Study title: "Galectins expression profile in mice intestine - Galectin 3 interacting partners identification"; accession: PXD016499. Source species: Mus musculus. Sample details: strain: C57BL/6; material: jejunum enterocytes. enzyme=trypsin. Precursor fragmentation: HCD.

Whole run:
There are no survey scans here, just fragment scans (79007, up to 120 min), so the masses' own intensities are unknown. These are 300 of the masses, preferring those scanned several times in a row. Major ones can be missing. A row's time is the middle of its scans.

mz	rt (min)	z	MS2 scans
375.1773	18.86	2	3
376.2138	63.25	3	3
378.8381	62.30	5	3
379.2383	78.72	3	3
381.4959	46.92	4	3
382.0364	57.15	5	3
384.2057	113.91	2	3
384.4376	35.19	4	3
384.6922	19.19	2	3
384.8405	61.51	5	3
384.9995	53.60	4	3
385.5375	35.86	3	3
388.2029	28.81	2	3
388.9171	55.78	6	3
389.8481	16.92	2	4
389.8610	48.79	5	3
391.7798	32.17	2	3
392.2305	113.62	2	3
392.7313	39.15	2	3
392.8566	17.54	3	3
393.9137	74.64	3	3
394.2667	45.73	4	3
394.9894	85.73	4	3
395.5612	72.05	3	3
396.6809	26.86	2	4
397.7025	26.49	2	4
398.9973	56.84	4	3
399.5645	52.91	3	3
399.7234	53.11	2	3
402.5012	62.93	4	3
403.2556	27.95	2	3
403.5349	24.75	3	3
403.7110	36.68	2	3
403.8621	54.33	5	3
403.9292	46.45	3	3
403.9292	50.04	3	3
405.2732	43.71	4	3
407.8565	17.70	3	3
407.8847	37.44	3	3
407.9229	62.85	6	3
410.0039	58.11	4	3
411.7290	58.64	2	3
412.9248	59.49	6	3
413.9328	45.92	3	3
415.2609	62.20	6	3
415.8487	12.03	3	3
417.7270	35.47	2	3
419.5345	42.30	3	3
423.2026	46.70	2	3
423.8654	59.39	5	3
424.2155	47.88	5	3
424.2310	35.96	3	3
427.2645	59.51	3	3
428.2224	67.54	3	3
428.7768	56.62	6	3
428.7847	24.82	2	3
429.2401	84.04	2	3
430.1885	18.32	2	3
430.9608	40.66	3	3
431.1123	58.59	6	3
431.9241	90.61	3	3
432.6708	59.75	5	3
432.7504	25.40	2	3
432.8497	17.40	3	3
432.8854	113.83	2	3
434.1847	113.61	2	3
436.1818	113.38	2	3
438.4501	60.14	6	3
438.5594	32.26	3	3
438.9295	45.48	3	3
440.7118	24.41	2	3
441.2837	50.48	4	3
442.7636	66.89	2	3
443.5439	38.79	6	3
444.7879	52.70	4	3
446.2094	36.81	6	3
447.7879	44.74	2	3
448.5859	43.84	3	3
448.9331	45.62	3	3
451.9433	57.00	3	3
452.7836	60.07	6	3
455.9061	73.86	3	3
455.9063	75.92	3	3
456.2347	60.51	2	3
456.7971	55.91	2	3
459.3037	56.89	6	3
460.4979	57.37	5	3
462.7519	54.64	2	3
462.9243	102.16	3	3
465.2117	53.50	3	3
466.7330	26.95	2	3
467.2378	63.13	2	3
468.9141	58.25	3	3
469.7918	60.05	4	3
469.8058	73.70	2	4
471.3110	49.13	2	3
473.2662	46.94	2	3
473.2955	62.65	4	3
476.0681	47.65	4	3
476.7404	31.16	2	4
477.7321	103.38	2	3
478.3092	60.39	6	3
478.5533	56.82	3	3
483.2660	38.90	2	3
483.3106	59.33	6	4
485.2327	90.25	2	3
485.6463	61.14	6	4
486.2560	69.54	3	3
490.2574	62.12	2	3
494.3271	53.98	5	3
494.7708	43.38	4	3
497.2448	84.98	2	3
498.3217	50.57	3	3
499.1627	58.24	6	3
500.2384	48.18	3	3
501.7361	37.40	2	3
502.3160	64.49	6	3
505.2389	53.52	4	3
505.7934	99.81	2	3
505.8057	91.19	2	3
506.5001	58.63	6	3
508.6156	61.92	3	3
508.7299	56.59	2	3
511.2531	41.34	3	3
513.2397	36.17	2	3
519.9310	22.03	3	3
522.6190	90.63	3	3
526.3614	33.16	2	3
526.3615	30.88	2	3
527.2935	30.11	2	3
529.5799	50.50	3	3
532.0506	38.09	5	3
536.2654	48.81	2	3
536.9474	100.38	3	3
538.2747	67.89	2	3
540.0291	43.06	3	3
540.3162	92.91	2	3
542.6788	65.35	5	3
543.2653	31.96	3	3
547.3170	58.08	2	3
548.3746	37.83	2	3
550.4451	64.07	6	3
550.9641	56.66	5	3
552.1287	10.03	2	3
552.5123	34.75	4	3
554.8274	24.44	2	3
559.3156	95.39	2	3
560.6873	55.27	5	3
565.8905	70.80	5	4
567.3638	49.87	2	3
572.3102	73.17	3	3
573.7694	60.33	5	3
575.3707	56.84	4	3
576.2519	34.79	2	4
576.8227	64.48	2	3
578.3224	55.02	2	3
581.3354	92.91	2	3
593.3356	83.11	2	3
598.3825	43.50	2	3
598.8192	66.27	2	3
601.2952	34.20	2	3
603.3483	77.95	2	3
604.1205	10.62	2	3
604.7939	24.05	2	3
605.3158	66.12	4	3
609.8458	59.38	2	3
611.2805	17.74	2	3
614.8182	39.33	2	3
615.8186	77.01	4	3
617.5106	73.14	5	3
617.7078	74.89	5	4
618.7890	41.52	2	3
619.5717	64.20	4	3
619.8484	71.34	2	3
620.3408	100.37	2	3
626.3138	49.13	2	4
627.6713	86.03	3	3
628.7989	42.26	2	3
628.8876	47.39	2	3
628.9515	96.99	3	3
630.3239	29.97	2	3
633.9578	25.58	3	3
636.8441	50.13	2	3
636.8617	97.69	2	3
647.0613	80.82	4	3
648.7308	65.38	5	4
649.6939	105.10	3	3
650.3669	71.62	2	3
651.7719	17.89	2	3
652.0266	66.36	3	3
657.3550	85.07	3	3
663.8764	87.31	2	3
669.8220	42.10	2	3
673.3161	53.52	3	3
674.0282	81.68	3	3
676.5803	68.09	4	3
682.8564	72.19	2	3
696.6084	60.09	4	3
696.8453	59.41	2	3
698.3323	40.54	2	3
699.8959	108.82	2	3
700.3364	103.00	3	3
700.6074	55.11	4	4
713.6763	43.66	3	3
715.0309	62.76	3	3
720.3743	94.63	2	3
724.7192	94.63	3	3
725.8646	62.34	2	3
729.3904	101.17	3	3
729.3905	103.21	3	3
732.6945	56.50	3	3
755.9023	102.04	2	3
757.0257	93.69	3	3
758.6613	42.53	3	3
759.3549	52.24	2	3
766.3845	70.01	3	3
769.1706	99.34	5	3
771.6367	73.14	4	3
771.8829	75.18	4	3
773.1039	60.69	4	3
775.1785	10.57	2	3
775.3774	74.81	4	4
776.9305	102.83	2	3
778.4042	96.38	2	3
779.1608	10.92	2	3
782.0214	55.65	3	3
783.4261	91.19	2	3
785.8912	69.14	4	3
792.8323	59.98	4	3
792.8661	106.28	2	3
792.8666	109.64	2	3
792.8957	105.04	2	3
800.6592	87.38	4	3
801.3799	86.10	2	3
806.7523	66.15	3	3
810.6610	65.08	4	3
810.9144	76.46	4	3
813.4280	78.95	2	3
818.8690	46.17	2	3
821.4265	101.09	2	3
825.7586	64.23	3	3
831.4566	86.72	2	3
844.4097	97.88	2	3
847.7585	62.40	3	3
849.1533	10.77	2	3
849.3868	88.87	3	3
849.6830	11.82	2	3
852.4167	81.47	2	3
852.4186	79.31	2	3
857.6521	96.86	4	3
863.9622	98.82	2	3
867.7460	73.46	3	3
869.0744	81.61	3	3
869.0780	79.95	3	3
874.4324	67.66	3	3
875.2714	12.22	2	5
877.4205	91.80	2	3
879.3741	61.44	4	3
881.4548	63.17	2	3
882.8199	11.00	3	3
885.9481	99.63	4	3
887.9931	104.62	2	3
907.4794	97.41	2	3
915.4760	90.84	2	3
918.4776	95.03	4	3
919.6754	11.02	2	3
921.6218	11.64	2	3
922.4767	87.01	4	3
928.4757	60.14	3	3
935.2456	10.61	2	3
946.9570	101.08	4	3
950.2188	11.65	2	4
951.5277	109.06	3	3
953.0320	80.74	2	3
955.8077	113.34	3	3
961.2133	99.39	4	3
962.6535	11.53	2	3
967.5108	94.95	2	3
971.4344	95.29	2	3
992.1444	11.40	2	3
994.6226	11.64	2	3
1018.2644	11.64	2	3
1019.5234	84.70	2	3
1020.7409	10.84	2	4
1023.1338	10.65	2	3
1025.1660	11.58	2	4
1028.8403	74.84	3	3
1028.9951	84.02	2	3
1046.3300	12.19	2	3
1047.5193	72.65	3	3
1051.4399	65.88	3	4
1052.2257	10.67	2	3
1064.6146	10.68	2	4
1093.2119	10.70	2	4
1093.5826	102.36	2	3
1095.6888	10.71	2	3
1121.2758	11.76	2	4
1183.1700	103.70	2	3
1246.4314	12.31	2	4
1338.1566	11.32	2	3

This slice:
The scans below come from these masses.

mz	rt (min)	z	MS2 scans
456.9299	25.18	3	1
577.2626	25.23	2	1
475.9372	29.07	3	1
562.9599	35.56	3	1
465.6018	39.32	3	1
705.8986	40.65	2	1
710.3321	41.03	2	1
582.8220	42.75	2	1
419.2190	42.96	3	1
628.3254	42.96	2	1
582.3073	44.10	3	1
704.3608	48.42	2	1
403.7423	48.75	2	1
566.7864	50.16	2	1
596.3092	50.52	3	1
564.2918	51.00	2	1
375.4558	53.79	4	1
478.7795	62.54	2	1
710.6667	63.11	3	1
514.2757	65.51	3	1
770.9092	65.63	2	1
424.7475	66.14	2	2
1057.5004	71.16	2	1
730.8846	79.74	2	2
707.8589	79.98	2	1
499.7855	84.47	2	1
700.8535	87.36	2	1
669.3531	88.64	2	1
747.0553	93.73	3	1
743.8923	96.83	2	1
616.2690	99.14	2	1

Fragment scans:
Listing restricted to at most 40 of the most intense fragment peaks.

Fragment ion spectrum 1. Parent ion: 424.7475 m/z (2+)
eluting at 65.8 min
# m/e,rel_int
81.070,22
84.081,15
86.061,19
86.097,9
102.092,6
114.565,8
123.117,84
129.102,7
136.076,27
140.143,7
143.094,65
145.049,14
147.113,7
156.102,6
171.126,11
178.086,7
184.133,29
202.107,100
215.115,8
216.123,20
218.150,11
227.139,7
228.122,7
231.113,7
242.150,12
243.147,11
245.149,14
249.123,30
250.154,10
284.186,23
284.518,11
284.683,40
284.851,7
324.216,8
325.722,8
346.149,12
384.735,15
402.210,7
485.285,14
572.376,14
Peak labels: imm(K-NH3) = 84.081, a1 = 86.061, imm(L/I) = 86.097, y1-H2O = 129.102, imm(Y) = 136.076, y1 = 147.113, y2 = 218.150, a2 = 249.123, y6 = 572.376
Top hit: (ac)-AYGLALAK (40%)

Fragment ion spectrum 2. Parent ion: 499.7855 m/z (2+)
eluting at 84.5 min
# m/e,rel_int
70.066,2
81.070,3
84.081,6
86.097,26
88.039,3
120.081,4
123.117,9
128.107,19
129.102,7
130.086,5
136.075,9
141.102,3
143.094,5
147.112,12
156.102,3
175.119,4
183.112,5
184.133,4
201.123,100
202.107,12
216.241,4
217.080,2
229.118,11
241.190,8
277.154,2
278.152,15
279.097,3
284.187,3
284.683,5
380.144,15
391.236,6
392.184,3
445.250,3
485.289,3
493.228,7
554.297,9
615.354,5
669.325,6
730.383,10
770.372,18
Peak labels: imm(L/I) = 86.097, imm(D) = 88.039, a1 = 128.107, b1 = 156.102, y1 = 175.119, a2 = 241.190, y4 = 445.250, y6 = 615.354, y7 = 730.383
Top hit: (ac)-LLDGLAQAR (75%)

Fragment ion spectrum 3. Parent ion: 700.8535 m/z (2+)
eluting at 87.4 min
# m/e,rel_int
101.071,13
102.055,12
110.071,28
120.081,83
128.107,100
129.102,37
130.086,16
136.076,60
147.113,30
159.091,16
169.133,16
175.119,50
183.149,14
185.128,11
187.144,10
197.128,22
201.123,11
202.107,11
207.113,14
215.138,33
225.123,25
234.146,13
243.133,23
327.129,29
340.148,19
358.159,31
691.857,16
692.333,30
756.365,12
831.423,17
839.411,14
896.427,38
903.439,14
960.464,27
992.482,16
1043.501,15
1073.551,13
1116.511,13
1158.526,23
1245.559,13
Peak labels: no ion series assigned
Top hit: not identified

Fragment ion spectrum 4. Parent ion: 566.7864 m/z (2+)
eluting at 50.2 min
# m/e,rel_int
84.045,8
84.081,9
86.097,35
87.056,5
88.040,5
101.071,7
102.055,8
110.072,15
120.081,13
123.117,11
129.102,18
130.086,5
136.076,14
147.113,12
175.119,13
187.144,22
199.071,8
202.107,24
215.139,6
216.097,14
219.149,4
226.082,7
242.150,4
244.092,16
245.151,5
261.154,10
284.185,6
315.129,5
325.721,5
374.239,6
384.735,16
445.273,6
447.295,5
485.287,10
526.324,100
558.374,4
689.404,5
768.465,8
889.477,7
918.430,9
Peak labels: imm(E-H2O) = 84.045, imm(K-NH3) = 84.081, imm(L/I) = 86.097, a1 = 87.056, imm(E) = 102.055, y1-H2O = 129.102, y1-NH3 = 130.086, y1 = 147.113, a2 = 216.097, b2-H2O = 226.082, b2 = 244.092, y2 = 261.154, b3 = 315.129, y3 = 374.239, y4 = 445.273, y6 = 689.404, y8 = 889.477
Top hit: NEAEMLAINK (99%)

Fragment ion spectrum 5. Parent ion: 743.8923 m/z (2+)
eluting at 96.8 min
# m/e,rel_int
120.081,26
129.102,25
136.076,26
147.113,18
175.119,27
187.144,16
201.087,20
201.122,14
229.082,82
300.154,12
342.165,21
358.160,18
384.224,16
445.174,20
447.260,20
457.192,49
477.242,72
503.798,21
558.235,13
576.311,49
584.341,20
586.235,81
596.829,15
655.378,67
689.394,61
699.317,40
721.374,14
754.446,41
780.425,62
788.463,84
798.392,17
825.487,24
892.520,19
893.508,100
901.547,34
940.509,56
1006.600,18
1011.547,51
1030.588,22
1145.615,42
Peak labels: y1 = 175.119, a2 = 201.087, b2 = 229.082, b3 = 342.165, int IDE = 358.160, b4 = 457.192, y5 = 477.242, y6 = 576.311, b5 = 586.235, y7 = 689.394, b6 = 699.317, y8 = 788.463, b7 = 798.392, y9 = 901.547, y10 = 1030.588, y11 = 1145.615
Top hit: (+26)-SDIDEIVLVGGSTR (90%)

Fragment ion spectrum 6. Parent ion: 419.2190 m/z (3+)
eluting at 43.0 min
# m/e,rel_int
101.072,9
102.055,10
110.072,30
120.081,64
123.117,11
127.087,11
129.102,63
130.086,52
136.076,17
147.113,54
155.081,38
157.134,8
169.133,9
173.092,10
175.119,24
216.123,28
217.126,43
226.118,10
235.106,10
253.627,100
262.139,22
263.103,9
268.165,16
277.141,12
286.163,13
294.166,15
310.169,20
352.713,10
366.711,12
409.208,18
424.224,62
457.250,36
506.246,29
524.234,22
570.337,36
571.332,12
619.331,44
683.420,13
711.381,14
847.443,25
Peak labels: imm(H) = 110.072, imm(F) = 120.081, y1-H2O = 129.102, y1-NH3 = 130.086, y1 = 147.113, int DF-CO = 235.106, b4++ = 253.627, y2 = 262.139, int DF = 263.103, b2-NH3 = 277.141, b2 = 294.166, b5++ = 310.169, b6++ = 366.711, y3 = 409.208, b7++ = 424.224, b4 = 506.246, y4 = 524.234, b5 = 619.331, b7 = 847.443
Top hit: HRPDLIDFDK (99%)

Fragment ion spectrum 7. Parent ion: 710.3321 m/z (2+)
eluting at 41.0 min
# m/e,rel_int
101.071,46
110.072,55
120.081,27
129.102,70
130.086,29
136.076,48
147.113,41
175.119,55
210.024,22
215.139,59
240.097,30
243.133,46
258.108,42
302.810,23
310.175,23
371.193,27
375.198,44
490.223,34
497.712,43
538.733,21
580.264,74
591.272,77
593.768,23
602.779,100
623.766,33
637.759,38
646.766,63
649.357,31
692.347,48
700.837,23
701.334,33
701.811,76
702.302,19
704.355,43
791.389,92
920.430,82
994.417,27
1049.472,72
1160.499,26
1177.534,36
Peak labels: imm(Q) = 101.071, y1 = 175.119, a2 = 215.139, int EQ-H2O = 240.097, b2 = 243.133, int EQ = 258.108, b3 = 371.193, y3 = 375.198, y4 = 490.223, y10-H2O++ = 580.264, y5 = 591.272, parent-H2O++ = 701.334, y6 = 704.355, y7 = 791.389, y8 = 920.430, y9 = 1049.472, y10-NH3 = 1160.499, y10 = 1177.534
Top hit: LEQEESLTDAER (99%)

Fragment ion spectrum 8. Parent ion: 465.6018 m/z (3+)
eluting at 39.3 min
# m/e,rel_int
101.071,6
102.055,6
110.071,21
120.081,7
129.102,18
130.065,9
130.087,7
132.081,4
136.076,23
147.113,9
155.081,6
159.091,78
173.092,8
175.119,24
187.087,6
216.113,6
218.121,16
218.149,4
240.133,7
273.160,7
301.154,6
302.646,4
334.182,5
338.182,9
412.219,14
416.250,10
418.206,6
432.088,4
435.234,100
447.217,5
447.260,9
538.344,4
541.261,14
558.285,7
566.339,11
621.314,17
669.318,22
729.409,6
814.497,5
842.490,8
Peak labels: imm(H) = 110.071, y1-H2O = 129.102, y1-NH3 = 130.087, imm(Y) = 136.076, y1 = 147.113, y2 = 218.149, y4 = 416.250, a5 = 538.344, b5 = 566.339, b6 = 729.409, a7 = 814.497, b7 = 842.490
Top hit: (+26)-IRGNVYIHPTAK (50%)

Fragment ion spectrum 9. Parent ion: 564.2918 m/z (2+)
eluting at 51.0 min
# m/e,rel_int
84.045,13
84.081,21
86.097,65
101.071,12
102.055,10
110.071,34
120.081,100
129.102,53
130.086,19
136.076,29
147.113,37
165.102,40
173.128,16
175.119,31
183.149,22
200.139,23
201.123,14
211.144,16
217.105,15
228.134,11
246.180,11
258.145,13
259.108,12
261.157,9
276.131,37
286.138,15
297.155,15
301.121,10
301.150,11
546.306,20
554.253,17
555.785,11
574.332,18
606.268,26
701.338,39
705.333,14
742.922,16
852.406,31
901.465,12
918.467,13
Peak labels: no ion series assigned
Top hit: unidentified

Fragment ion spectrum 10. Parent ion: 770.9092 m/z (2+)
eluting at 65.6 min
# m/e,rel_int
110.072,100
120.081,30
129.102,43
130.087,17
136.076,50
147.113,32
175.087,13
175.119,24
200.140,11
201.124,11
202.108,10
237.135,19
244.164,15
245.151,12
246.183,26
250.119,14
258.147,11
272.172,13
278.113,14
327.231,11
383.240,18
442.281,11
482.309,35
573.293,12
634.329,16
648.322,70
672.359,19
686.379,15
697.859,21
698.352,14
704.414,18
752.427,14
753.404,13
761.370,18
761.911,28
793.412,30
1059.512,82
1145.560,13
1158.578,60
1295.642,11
Peak labels: no ion series assigned
Top hit: no peptide assigned

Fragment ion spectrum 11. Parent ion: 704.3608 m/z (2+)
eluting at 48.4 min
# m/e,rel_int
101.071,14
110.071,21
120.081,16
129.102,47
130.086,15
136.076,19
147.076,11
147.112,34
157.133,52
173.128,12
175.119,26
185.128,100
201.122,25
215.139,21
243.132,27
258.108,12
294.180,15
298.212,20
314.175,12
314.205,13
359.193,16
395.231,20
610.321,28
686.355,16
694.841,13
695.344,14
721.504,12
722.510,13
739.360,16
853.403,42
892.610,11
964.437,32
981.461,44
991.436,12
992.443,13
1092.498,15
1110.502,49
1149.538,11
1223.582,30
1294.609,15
Peak labels: imm(Q) = 101.071, imm(F) = 120.081, y1-H2O = 129.102, y1-NH3 = 130.086, y1 = 147.112, a2 = 157.133, b2 = 185.128, int LE-CO = 215.139, int LE = 243.132, int EQ = 258.108, y2 = 294.180, b3 = 298.212, y3 = 395.231, y5 = 610.321, y6 = 739.360, y7 = 853.403, y8-NH3 = 964.437, y8 = 981.461, y9-H2O = 1092.498, y9 = 1110.502, y10 = 1223.582
Top hit: IALEQNESQTFK (99%)

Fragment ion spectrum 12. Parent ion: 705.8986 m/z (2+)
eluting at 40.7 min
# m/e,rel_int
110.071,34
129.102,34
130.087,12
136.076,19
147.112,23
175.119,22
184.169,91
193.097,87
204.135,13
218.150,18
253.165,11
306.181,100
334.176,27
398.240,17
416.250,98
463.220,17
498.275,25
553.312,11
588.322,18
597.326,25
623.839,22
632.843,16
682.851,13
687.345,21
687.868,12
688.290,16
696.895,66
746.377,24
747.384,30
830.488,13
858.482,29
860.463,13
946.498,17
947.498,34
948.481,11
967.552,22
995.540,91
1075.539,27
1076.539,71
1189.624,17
Peak labels: no ion series assigned
Top hit: unassigned

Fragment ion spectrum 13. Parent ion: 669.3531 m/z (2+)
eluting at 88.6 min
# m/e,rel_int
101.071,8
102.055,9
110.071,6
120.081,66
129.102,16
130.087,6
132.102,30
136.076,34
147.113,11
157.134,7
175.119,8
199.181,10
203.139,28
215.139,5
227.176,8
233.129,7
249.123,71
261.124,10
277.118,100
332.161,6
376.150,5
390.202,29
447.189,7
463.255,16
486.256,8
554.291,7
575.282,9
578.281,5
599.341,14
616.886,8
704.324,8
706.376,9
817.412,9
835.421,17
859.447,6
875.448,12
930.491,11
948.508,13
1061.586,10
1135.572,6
Peak labels: imm(E) = 102.055, imm(F) = 120.081, y1 = 132.102, imm(Y) = 136.076, int LL-CO = 199.181, y2 = 203.139, int LL = 227.176, int PY-CO = 233.129, a2 = 249.123, int PY = 261.124, b2 = 277.118, int PYA = 332.161, int DPY = 376.150, b3 = 390.202, int DPYA = 447.189, y4 = 463.255, int LEKD = 486.256, y5 = 578.281, y6 = 706.376, y7-H2O = 817.412, y7 = 835.421, b7 = 875.448, y8-H2O = 930.491, y8 = 948.508, y9 = 1061.586, b9 = 1135.572
Top hit: FELLEKDPYAL (99%)

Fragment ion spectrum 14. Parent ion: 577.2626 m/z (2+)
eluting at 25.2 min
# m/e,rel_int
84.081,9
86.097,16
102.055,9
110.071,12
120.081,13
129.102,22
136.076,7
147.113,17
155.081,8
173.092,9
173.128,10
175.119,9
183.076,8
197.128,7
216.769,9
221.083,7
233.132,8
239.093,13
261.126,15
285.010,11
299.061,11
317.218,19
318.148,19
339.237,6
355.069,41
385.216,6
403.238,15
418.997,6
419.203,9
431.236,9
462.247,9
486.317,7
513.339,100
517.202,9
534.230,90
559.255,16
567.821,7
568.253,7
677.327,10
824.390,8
Peak labels: imm(K-NH3) = 84.081, a1 = 102.055, imm(H) = 110.071, imm(F) = 120.081, y1-H2O = 129.102, imm(Y) = 136.076, y1 = 147.113, a2 = 173.092, b2-H2O = 183.076, y3 = 385.216, parent-H2O++ = 568.253, y5 = 677.327, y6 = 824.390
Top hit: EAEFYEHTK (99%)

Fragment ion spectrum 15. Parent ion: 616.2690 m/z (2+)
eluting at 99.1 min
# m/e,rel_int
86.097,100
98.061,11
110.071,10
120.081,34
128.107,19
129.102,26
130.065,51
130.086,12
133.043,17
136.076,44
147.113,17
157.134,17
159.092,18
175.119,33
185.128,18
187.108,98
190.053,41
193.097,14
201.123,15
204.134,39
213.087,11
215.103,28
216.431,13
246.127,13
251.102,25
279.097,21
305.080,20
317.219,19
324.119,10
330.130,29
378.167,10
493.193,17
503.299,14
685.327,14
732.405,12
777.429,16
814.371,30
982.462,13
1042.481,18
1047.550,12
Peak labels: imm(L/I) = 86.097, imm(F) = 120.081, imm(Y) = 136.076, y1 = 175.119, b1 = 190.053, b2 = 305.080, y5 = 685.327, y6 = 814.371, y8 = 1042.481
Top hit: (ac)-M(ox)DIEAYFER (99%)
Apparently also in the isolation window: DVDYVC(cam)ISDNYWLGK (3+), giving y1 = 147.113, y2 = 204.134, b2 = 215.103, y3 = 317.219, b3 = 330.130, b4 = 493.193, y4 = 503.299, y8 = 982.462

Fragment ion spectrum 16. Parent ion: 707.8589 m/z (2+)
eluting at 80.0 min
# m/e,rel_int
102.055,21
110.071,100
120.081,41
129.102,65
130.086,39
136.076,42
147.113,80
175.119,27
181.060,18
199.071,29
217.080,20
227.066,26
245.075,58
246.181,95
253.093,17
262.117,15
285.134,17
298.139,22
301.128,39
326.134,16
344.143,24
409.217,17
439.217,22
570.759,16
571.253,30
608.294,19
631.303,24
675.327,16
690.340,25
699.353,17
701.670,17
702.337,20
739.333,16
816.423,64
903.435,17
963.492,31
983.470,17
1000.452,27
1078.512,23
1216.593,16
Peak labels: imm(E) = 102.055, imm(F) = 120.081, imm(Y) = 136.076, y1 = 175.119, y3 = 409.217, parent-NH3++ = 699.353, y6-NH3 = 739.333, y7 = 903.435, y10 = 1216.593
Top hit: (ac)-RIAEFAFEYAR (40%)

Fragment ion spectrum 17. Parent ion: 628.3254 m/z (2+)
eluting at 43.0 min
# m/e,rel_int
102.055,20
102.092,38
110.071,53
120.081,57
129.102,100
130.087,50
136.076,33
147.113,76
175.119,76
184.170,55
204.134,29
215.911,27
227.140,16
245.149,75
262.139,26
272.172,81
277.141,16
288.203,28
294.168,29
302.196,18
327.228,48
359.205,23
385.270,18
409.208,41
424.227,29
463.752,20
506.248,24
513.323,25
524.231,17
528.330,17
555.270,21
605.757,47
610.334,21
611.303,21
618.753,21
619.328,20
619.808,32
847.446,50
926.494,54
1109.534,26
Same neutral mass as scan 6, in a different charge state and at about the same time. Recurring here: scan 6's b4, b5, b7, b7++, y1, y2, y3 and y4.
Peak labels: imm(H) = 110.071, imm(F) = 120.081, y1-H2O = 129.102, y1-NH3 = 130.087, y1 = 147.113, y2 = 262.139, b2-NH3 = 277.141, b2 = 294.168, y3 = 409.208, b7++ = 424.227, b4 = 506.248, y4 = 524.231, b9++ = 555.270, b5 = 619.328, parent-NH3++ = 619.808, b7 = 847.446, b9 = 1109.534
Top hit: HRPDLIDFDK (99%)

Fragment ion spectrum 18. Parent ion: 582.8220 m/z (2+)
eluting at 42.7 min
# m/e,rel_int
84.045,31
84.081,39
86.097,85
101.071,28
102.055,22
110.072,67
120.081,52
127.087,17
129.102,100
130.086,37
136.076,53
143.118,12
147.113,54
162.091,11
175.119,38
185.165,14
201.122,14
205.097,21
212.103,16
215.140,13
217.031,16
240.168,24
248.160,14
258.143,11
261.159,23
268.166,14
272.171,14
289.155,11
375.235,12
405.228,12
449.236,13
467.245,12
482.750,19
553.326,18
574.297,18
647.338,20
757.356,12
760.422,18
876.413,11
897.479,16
Peak labels: imm(E-H2O) = 84.045, imm(K-NH3) = 84.081, imm(L/I) = 86.097, imm(Q) = 101.071, imm(E) = 102.055, imm(H) = 110.072, a1 = 127.087, y1-H2O = 129.102, y1-NH3 = 130.086, y1 = 147.113, a2 = 240.168, y2 = 248.160, b2 = 268.166, b3 = 405.228, y8++ = 449.236, y6 = 647.338, y7 = 760.422, y8 = 897.479
Top hit: (+26)-QLHLAEAQTK (85%)

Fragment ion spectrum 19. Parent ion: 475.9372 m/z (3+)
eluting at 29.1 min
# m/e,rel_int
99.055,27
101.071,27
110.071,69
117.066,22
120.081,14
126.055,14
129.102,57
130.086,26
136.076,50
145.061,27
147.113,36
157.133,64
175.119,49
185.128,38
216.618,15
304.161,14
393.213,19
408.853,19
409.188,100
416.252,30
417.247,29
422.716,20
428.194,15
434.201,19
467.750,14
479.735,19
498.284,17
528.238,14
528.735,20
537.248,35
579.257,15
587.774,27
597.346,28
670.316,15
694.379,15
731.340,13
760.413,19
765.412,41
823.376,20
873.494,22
Peak labels: imm(H) = 110.071, y1-H2O = 129.102, y1-NH3 = 130.086, imm(Y) = 136.076, y1 = 147.113, y4 = 416.252, int GNVY = 434.201, b4 = 498.284, b5 = 597.346, b6 = 760.413, b7 = 873.494
Top hit: (cam)-IRGNVYIHPTAK (40%)

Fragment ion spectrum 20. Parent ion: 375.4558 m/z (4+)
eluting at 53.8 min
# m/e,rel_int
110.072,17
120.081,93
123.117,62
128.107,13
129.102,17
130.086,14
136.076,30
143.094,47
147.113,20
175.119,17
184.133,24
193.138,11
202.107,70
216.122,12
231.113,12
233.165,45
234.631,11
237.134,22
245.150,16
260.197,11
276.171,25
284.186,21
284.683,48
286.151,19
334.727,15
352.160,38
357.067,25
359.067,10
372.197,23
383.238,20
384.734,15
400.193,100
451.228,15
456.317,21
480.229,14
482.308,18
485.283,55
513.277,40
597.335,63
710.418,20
Peak labels: imm(H) = 110.072, imm(F) = 120.081, y1-H2O = 129.102, y1-NH3 = 130.086, y1 = 147.113, b2 = 286.151, int DVH = 352.160, a3 = 372.197, y3 = 383.238, b3 = 400.193, int DVHV = 451.228, y4 = 482.308, a4 = 485.283, b4 = 513.277, y5 = 597.335, y6 = 710.418
Top hit: RENLEFIDVHVK (99%)

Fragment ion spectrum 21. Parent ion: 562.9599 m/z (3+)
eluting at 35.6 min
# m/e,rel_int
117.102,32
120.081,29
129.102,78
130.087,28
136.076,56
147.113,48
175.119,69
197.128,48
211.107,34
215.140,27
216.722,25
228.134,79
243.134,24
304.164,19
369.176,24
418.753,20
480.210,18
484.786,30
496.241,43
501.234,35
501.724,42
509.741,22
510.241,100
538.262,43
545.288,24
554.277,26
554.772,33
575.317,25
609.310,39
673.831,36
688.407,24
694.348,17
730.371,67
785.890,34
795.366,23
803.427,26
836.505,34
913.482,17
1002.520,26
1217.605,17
Peak labels: y1-H2O = 129.102, y1-NH3 = 130.087, y1 = 147.113, b2-NH3 = 211.107, b2 = 228.134, y5 = 575.317, y11++ = 609.310, y12++ = 673.831, y13++ = 730.371, y14-NH3++ = 785.890, y7 = 803.427, y8-H2O = 913.482, y9 = 1002.520, y11 = 1217.605
Top hit: VQIESQAQDLGQKDK (99%)

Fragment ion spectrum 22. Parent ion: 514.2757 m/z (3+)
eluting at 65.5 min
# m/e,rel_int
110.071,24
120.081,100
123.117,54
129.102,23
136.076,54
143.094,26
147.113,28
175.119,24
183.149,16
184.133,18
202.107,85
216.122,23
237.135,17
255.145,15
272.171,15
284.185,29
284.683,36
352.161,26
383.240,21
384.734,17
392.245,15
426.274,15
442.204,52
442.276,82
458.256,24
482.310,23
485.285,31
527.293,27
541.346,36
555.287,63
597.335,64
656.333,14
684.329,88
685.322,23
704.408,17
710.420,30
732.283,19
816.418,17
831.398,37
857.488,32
Relative to scan 20, this peptide measures about 42.01 Da heavier. Shared peaks include scan 20's y1, y3, y4, y5 and y6. Shifted by that mass: scan 20's b3 to 442.204, b4 to 555.287.
Peak labels: imm(H) = 110.071, imm(F) = 120.081, y1-H2O = 129.102, y1 = 147.113, int VH = 237.135, int DVH = 352.161, y3 = 383.240, b3 = 442.204, y4 = 482.310, a4 = 527.293, b4 = 555.287, y5 = 597.335, a5 = 656.333, b5 = 684.329, y6 = 710.420, b6 = 831.398, y7 = 857.488
Top hit: (ac)-RENLEFIDVHVK (80%)

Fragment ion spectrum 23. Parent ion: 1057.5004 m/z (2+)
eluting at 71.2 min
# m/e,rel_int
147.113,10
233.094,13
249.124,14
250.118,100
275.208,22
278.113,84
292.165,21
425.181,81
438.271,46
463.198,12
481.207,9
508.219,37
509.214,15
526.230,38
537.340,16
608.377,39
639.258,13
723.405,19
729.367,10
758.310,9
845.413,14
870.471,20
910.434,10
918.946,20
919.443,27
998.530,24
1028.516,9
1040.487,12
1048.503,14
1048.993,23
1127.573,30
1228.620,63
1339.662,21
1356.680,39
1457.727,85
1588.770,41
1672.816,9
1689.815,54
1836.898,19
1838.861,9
Peak labels: y1 = 147.113, int TM = 233.094, int FT = 249.124, a2 = 250.118, y2 = 275.208, b2 = 278.113, int YK = 292.165, b3 = 425.181, y3 = 438.271, b4-H2O = 508.219, b4 = 526.230, y4 = 537.340, y5 = 608.377, b5-H2O = 639.258, y6 = 723.405, y12++ = 729.367, b6 = 758.310, y14++ = 845.413, y7 = 870.471, y15-NH3++ = 910.434, y15++ = 918.946, y15++ M+1 = 919.443, y8 = 998.530, parent-H2O++ = 1048.503, parent-NH3++ = 1048.993, y9 = 1127.573, y10 = 1228.620, y11-NH3 = 1339.662, y11 = 1356.680, y12 = 1457.727, y13 = 1588.770, y14 = 1689.815, y15 = 1836.898
Top hit: NYFTMTQTEQFDAVYKK (99%)

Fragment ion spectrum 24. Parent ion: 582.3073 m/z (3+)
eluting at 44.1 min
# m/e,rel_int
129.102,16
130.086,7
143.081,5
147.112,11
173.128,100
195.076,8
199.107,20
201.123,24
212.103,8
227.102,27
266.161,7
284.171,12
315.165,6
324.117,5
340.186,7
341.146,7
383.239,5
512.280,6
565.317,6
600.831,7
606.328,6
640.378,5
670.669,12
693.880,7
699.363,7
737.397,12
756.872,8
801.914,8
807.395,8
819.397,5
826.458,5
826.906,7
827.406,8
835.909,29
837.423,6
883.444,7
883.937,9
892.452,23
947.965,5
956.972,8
Peak labels: y1-H2O = 129.102, y1-NH3 = 130.086, b2 = 143.081, y1 = 147.112, y4-NH3++ = 201.123, b4-H2O = 341.146, y10++ = 565.317, y11++ = 600.831, y13++ = 693.880, y14++ = 737.397, y15++ = 801.914
Top hit: AAESSVAPSREELLGTK (90%)

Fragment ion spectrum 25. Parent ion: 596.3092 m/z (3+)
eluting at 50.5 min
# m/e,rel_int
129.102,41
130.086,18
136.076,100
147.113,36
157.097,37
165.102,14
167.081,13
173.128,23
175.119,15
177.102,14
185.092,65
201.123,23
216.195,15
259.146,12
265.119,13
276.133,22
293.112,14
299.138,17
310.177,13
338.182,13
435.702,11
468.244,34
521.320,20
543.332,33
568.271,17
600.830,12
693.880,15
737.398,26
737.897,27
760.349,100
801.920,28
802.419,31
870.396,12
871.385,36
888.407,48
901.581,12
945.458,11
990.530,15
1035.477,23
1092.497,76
Peak labels: y1-H2O = 129.102, y1-NH3 = 130.086, y1 = 147.113, a2 = 157.097, b2-H2O = 167.081, b2 = 185.092, y4-NH3++ = 201.123, y11++ = 600.830, y13++ = 693.880, y14++ = 737.398, y14++ M+1 = 737.897, y15++ = 801.920, y15++ M+1 = 802.419
Top hit: (ac)-AAESSVAPSREELLGTK (35%)

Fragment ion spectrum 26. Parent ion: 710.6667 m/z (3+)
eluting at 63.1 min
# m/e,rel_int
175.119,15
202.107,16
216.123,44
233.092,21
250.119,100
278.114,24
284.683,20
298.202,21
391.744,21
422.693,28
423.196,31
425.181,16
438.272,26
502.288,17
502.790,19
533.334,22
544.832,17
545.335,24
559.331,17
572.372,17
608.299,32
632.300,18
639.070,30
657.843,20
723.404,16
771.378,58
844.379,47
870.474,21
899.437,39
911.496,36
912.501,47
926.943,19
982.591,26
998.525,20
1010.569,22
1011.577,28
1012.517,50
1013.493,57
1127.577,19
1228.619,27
Relative to scan 23, the neutral mass is about 15.99 Da heavier. Shared peaks include scan 23's b2, b3, y3, y6, y7, y8, y9 and y10. Shifted by that mass, divided by the ion's charge: that scan's y15++ to 926.943.
Peak labels: a2 = 250.119, b2 = 278.114, b3 = 425.181, y3 = 438.272, y6 = 723.404, y7 = 870.474, y15++ = 926.943, y8 = 998.525, y9 = 1127.577, y10 = 1228.619
Top hit: NYFTM(ox)TQTEQFDAVYKK (99%)

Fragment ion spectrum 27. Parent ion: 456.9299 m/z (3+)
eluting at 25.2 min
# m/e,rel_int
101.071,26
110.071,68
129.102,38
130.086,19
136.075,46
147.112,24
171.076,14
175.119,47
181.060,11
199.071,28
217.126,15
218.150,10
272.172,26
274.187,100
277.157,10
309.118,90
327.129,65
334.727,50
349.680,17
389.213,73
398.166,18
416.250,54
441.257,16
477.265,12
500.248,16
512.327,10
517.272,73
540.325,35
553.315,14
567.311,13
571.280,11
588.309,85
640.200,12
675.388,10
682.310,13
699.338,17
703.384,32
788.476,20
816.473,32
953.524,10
Peak labels: imm(H) = 110.071, y1-H2O = 129.102, y1-NH3 = 130.086, imm(Y) = 136.075, y1 = 147.112, y2 = 218.150, y5++ = 277.157, y4 = 416.250, b4 = 441.257, b8++ = 477.265, a5 = 512.327, b5 = 540.325, y5 = 553.315, b10-H2O++ = 567.311, a6 = 675.388, b6 = 703.384, a7 = 788.476, b7 = 816.473, b8 = 953.524
Top hit: IRGNVYIHPTAK (99%)

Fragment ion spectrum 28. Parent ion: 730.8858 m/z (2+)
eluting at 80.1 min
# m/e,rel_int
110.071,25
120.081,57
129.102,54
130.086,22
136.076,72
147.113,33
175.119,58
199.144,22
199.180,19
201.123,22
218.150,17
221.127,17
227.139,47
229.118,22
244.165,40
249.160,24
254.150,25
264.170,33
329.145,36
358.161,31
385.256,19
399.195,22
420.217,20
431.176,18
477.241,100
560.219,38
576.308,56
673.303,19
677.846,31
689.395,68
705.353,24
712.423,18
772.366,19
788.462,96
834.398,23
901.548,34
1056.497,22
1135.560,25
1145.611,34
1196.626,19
Against scan 5, the neutral mass is about 26.01 Da lighter. Shared peaks include scan 5's y1, y5, y6, y7, y8, y9 and y11. Moved by the same mass: scan 5's b4 to 431.176, b5 to 560.219, b6 to 673.303, b7 to 772.366.
Peak labels: y1 = 175.119, int DI-CO = 201.123, int DI = 229.118, int IDE = 358.161, y4 = 420.217, b4 = 431.176, y5 = 477.241, b5 = 560.219, y6 = 576.308, b6 = 673.303, y7 = 689.395, b7 = 772.366, y8 = 788.462, y9 = 901.548, y11 = 1145.611
Top hit: SDIDEIVLVGGSTR (98%)

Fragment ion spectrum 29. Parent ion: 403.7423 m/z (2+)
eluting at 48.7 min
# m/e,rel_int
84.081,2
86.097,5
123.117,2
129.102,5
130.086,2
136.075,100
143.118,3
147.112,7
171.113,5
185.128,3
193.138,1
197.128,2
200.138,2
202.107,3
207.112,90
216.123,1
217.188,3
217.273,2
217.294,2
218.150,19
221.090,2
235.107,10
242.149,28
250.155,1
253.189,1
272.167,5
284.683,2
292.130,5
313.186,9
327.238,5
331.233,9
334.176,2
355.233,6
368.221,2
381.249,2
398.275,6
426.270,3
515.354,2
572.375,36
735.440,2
Peak labels: imm(K-NH3) = 84.081, imm(L/I) = 86.097, y1-H2O = 129.102, y1-NH3 = 130.086, imm(Y) = 136.075, int GL-CO = 143.118, y1 = 147.112, int GL = 171.113, int LA = 185.128, y2-H2O = 200.138, a2 = 207.112, y2 = 218.150, int YG = 221.090, b2 = 235.107, int GLA = 242.149, b3 = 292.130, y3 = 331.233, int YGL = 334.176, int GLAL = 355.233, y7++ = 368.221, y5 = 515.354, y6 = 572.375, y7 = 735.440
Top hit: AYGLALAK (99%)

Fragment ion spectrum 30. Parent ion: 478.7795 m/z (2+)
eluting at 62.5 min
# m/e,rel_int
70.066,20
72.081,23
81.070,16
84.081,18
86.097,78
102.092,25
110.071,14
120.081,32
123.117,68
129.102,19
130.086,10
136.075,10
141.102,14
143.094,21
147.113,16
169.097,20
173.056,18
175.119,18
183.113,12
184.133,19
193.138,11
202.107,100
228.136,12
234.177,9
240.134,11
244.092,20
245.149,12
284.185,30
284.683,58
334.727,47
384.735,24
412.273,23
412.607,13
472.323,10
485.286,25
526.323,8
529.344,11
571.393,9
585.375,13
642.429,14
Peak labels: imm(V) = 72.081, imm(L/I) = 86.097, b2 = 173.056, y1 = 175.119, b3 = 244.092, y4 = 472.323, y5 = 571.393, y6 = 642.429
Top hit: DGAAAVLLAR (90%)

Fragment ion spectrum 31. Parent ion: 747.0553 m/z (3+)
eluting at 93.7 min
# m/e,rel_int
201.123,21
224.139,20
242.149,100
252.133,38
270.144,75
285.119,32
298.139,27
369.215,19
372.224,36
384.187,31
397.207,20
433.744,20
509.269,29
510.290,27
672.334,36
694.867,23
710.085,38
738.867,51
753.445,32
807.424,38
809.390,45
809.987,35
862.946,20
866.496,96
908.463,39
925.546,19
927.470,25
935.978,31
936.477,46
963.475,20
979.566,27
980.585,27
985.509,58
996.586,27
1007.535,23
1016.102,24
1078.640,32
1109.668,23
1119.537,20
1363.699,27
Peak labels: a2 = 242.149, b2-H2O = 252.133, b2 = 270.144, b3 = 369.215, y4 = 509.269, y5 = 672.334, y13++ = 807.424, y6 = 809.390, y14-NH3++ = 862.946, y7 = 908.463, y15-NH3++ = 927.470, y15++ = 935.978, y15++ M+1 = 936.477, y16++ = 985.509, y8 = 1007.535, b9 = 1119.537, y11 = 1363.699
Top hit: (ac)-NLVEQHIQDIVVHYTFNK (70%)

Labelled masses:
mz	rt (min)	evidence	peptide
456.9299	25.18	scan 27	IRGNVYIHPTAK
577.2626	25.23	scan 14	EAEFYEHTK
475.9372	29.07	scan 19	(cam)-IRGNVYIHPTAK (only a guess)
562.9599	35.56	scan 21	VQIESQAQDLGQKDK
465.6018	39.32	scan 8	(+26)-IRGNVYIHPTAK (uncertain)
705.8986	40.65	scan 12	not assigned
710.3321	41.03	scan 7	LEQEESLTDAER
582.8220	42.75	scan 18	(+26)-QLHLAEAQTK
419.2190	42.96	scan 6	HRPDLIDFDK
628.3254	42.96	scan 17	HRPDLIDFDK
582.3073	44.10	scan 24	AAESSVAPSREELLGTK
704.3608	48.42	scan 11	IALEQNESQTFK
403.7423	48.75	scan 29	AYGLALAK
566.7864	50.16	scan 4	NEAEMLAINK
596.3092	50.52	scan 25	(ac)-AAESSVAPSREELLGTK (only a guess)
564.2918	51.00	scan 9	not assigned
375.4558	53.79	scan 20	RENLEFIDVHVK
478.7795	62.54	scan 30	DGAAAVLLAR
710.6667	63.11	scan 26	NYFTM(ox)TQTEQFDAVYKK
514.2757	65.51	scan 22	(ac)-RENLEFIDVHVK (uncertain)
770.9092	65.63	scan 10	not assigned
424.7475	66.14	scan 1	(ac)-AYGLALAK (only a guess)
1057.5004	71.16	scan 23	NYFTMTQTEQFDAVYKK
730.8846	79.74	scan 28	SDIDEIVLVGGSTR
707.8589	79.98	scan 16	(ac)-RIAEFAFEYAR (only a guess)
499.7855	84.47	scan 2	(ac)-LLDGLAQAR (uncertain)
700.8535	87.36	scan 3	not assigned
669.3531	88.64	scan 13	FELLEKDPYAL
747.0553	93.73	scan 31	(ac)-NLVEQHIQDIVVHYTFNK (uncertain)
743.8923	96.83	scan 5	(+26)-SDIDEIVLVGGSTR
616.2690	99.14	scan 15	(ac)-M(ox)DIEAYFER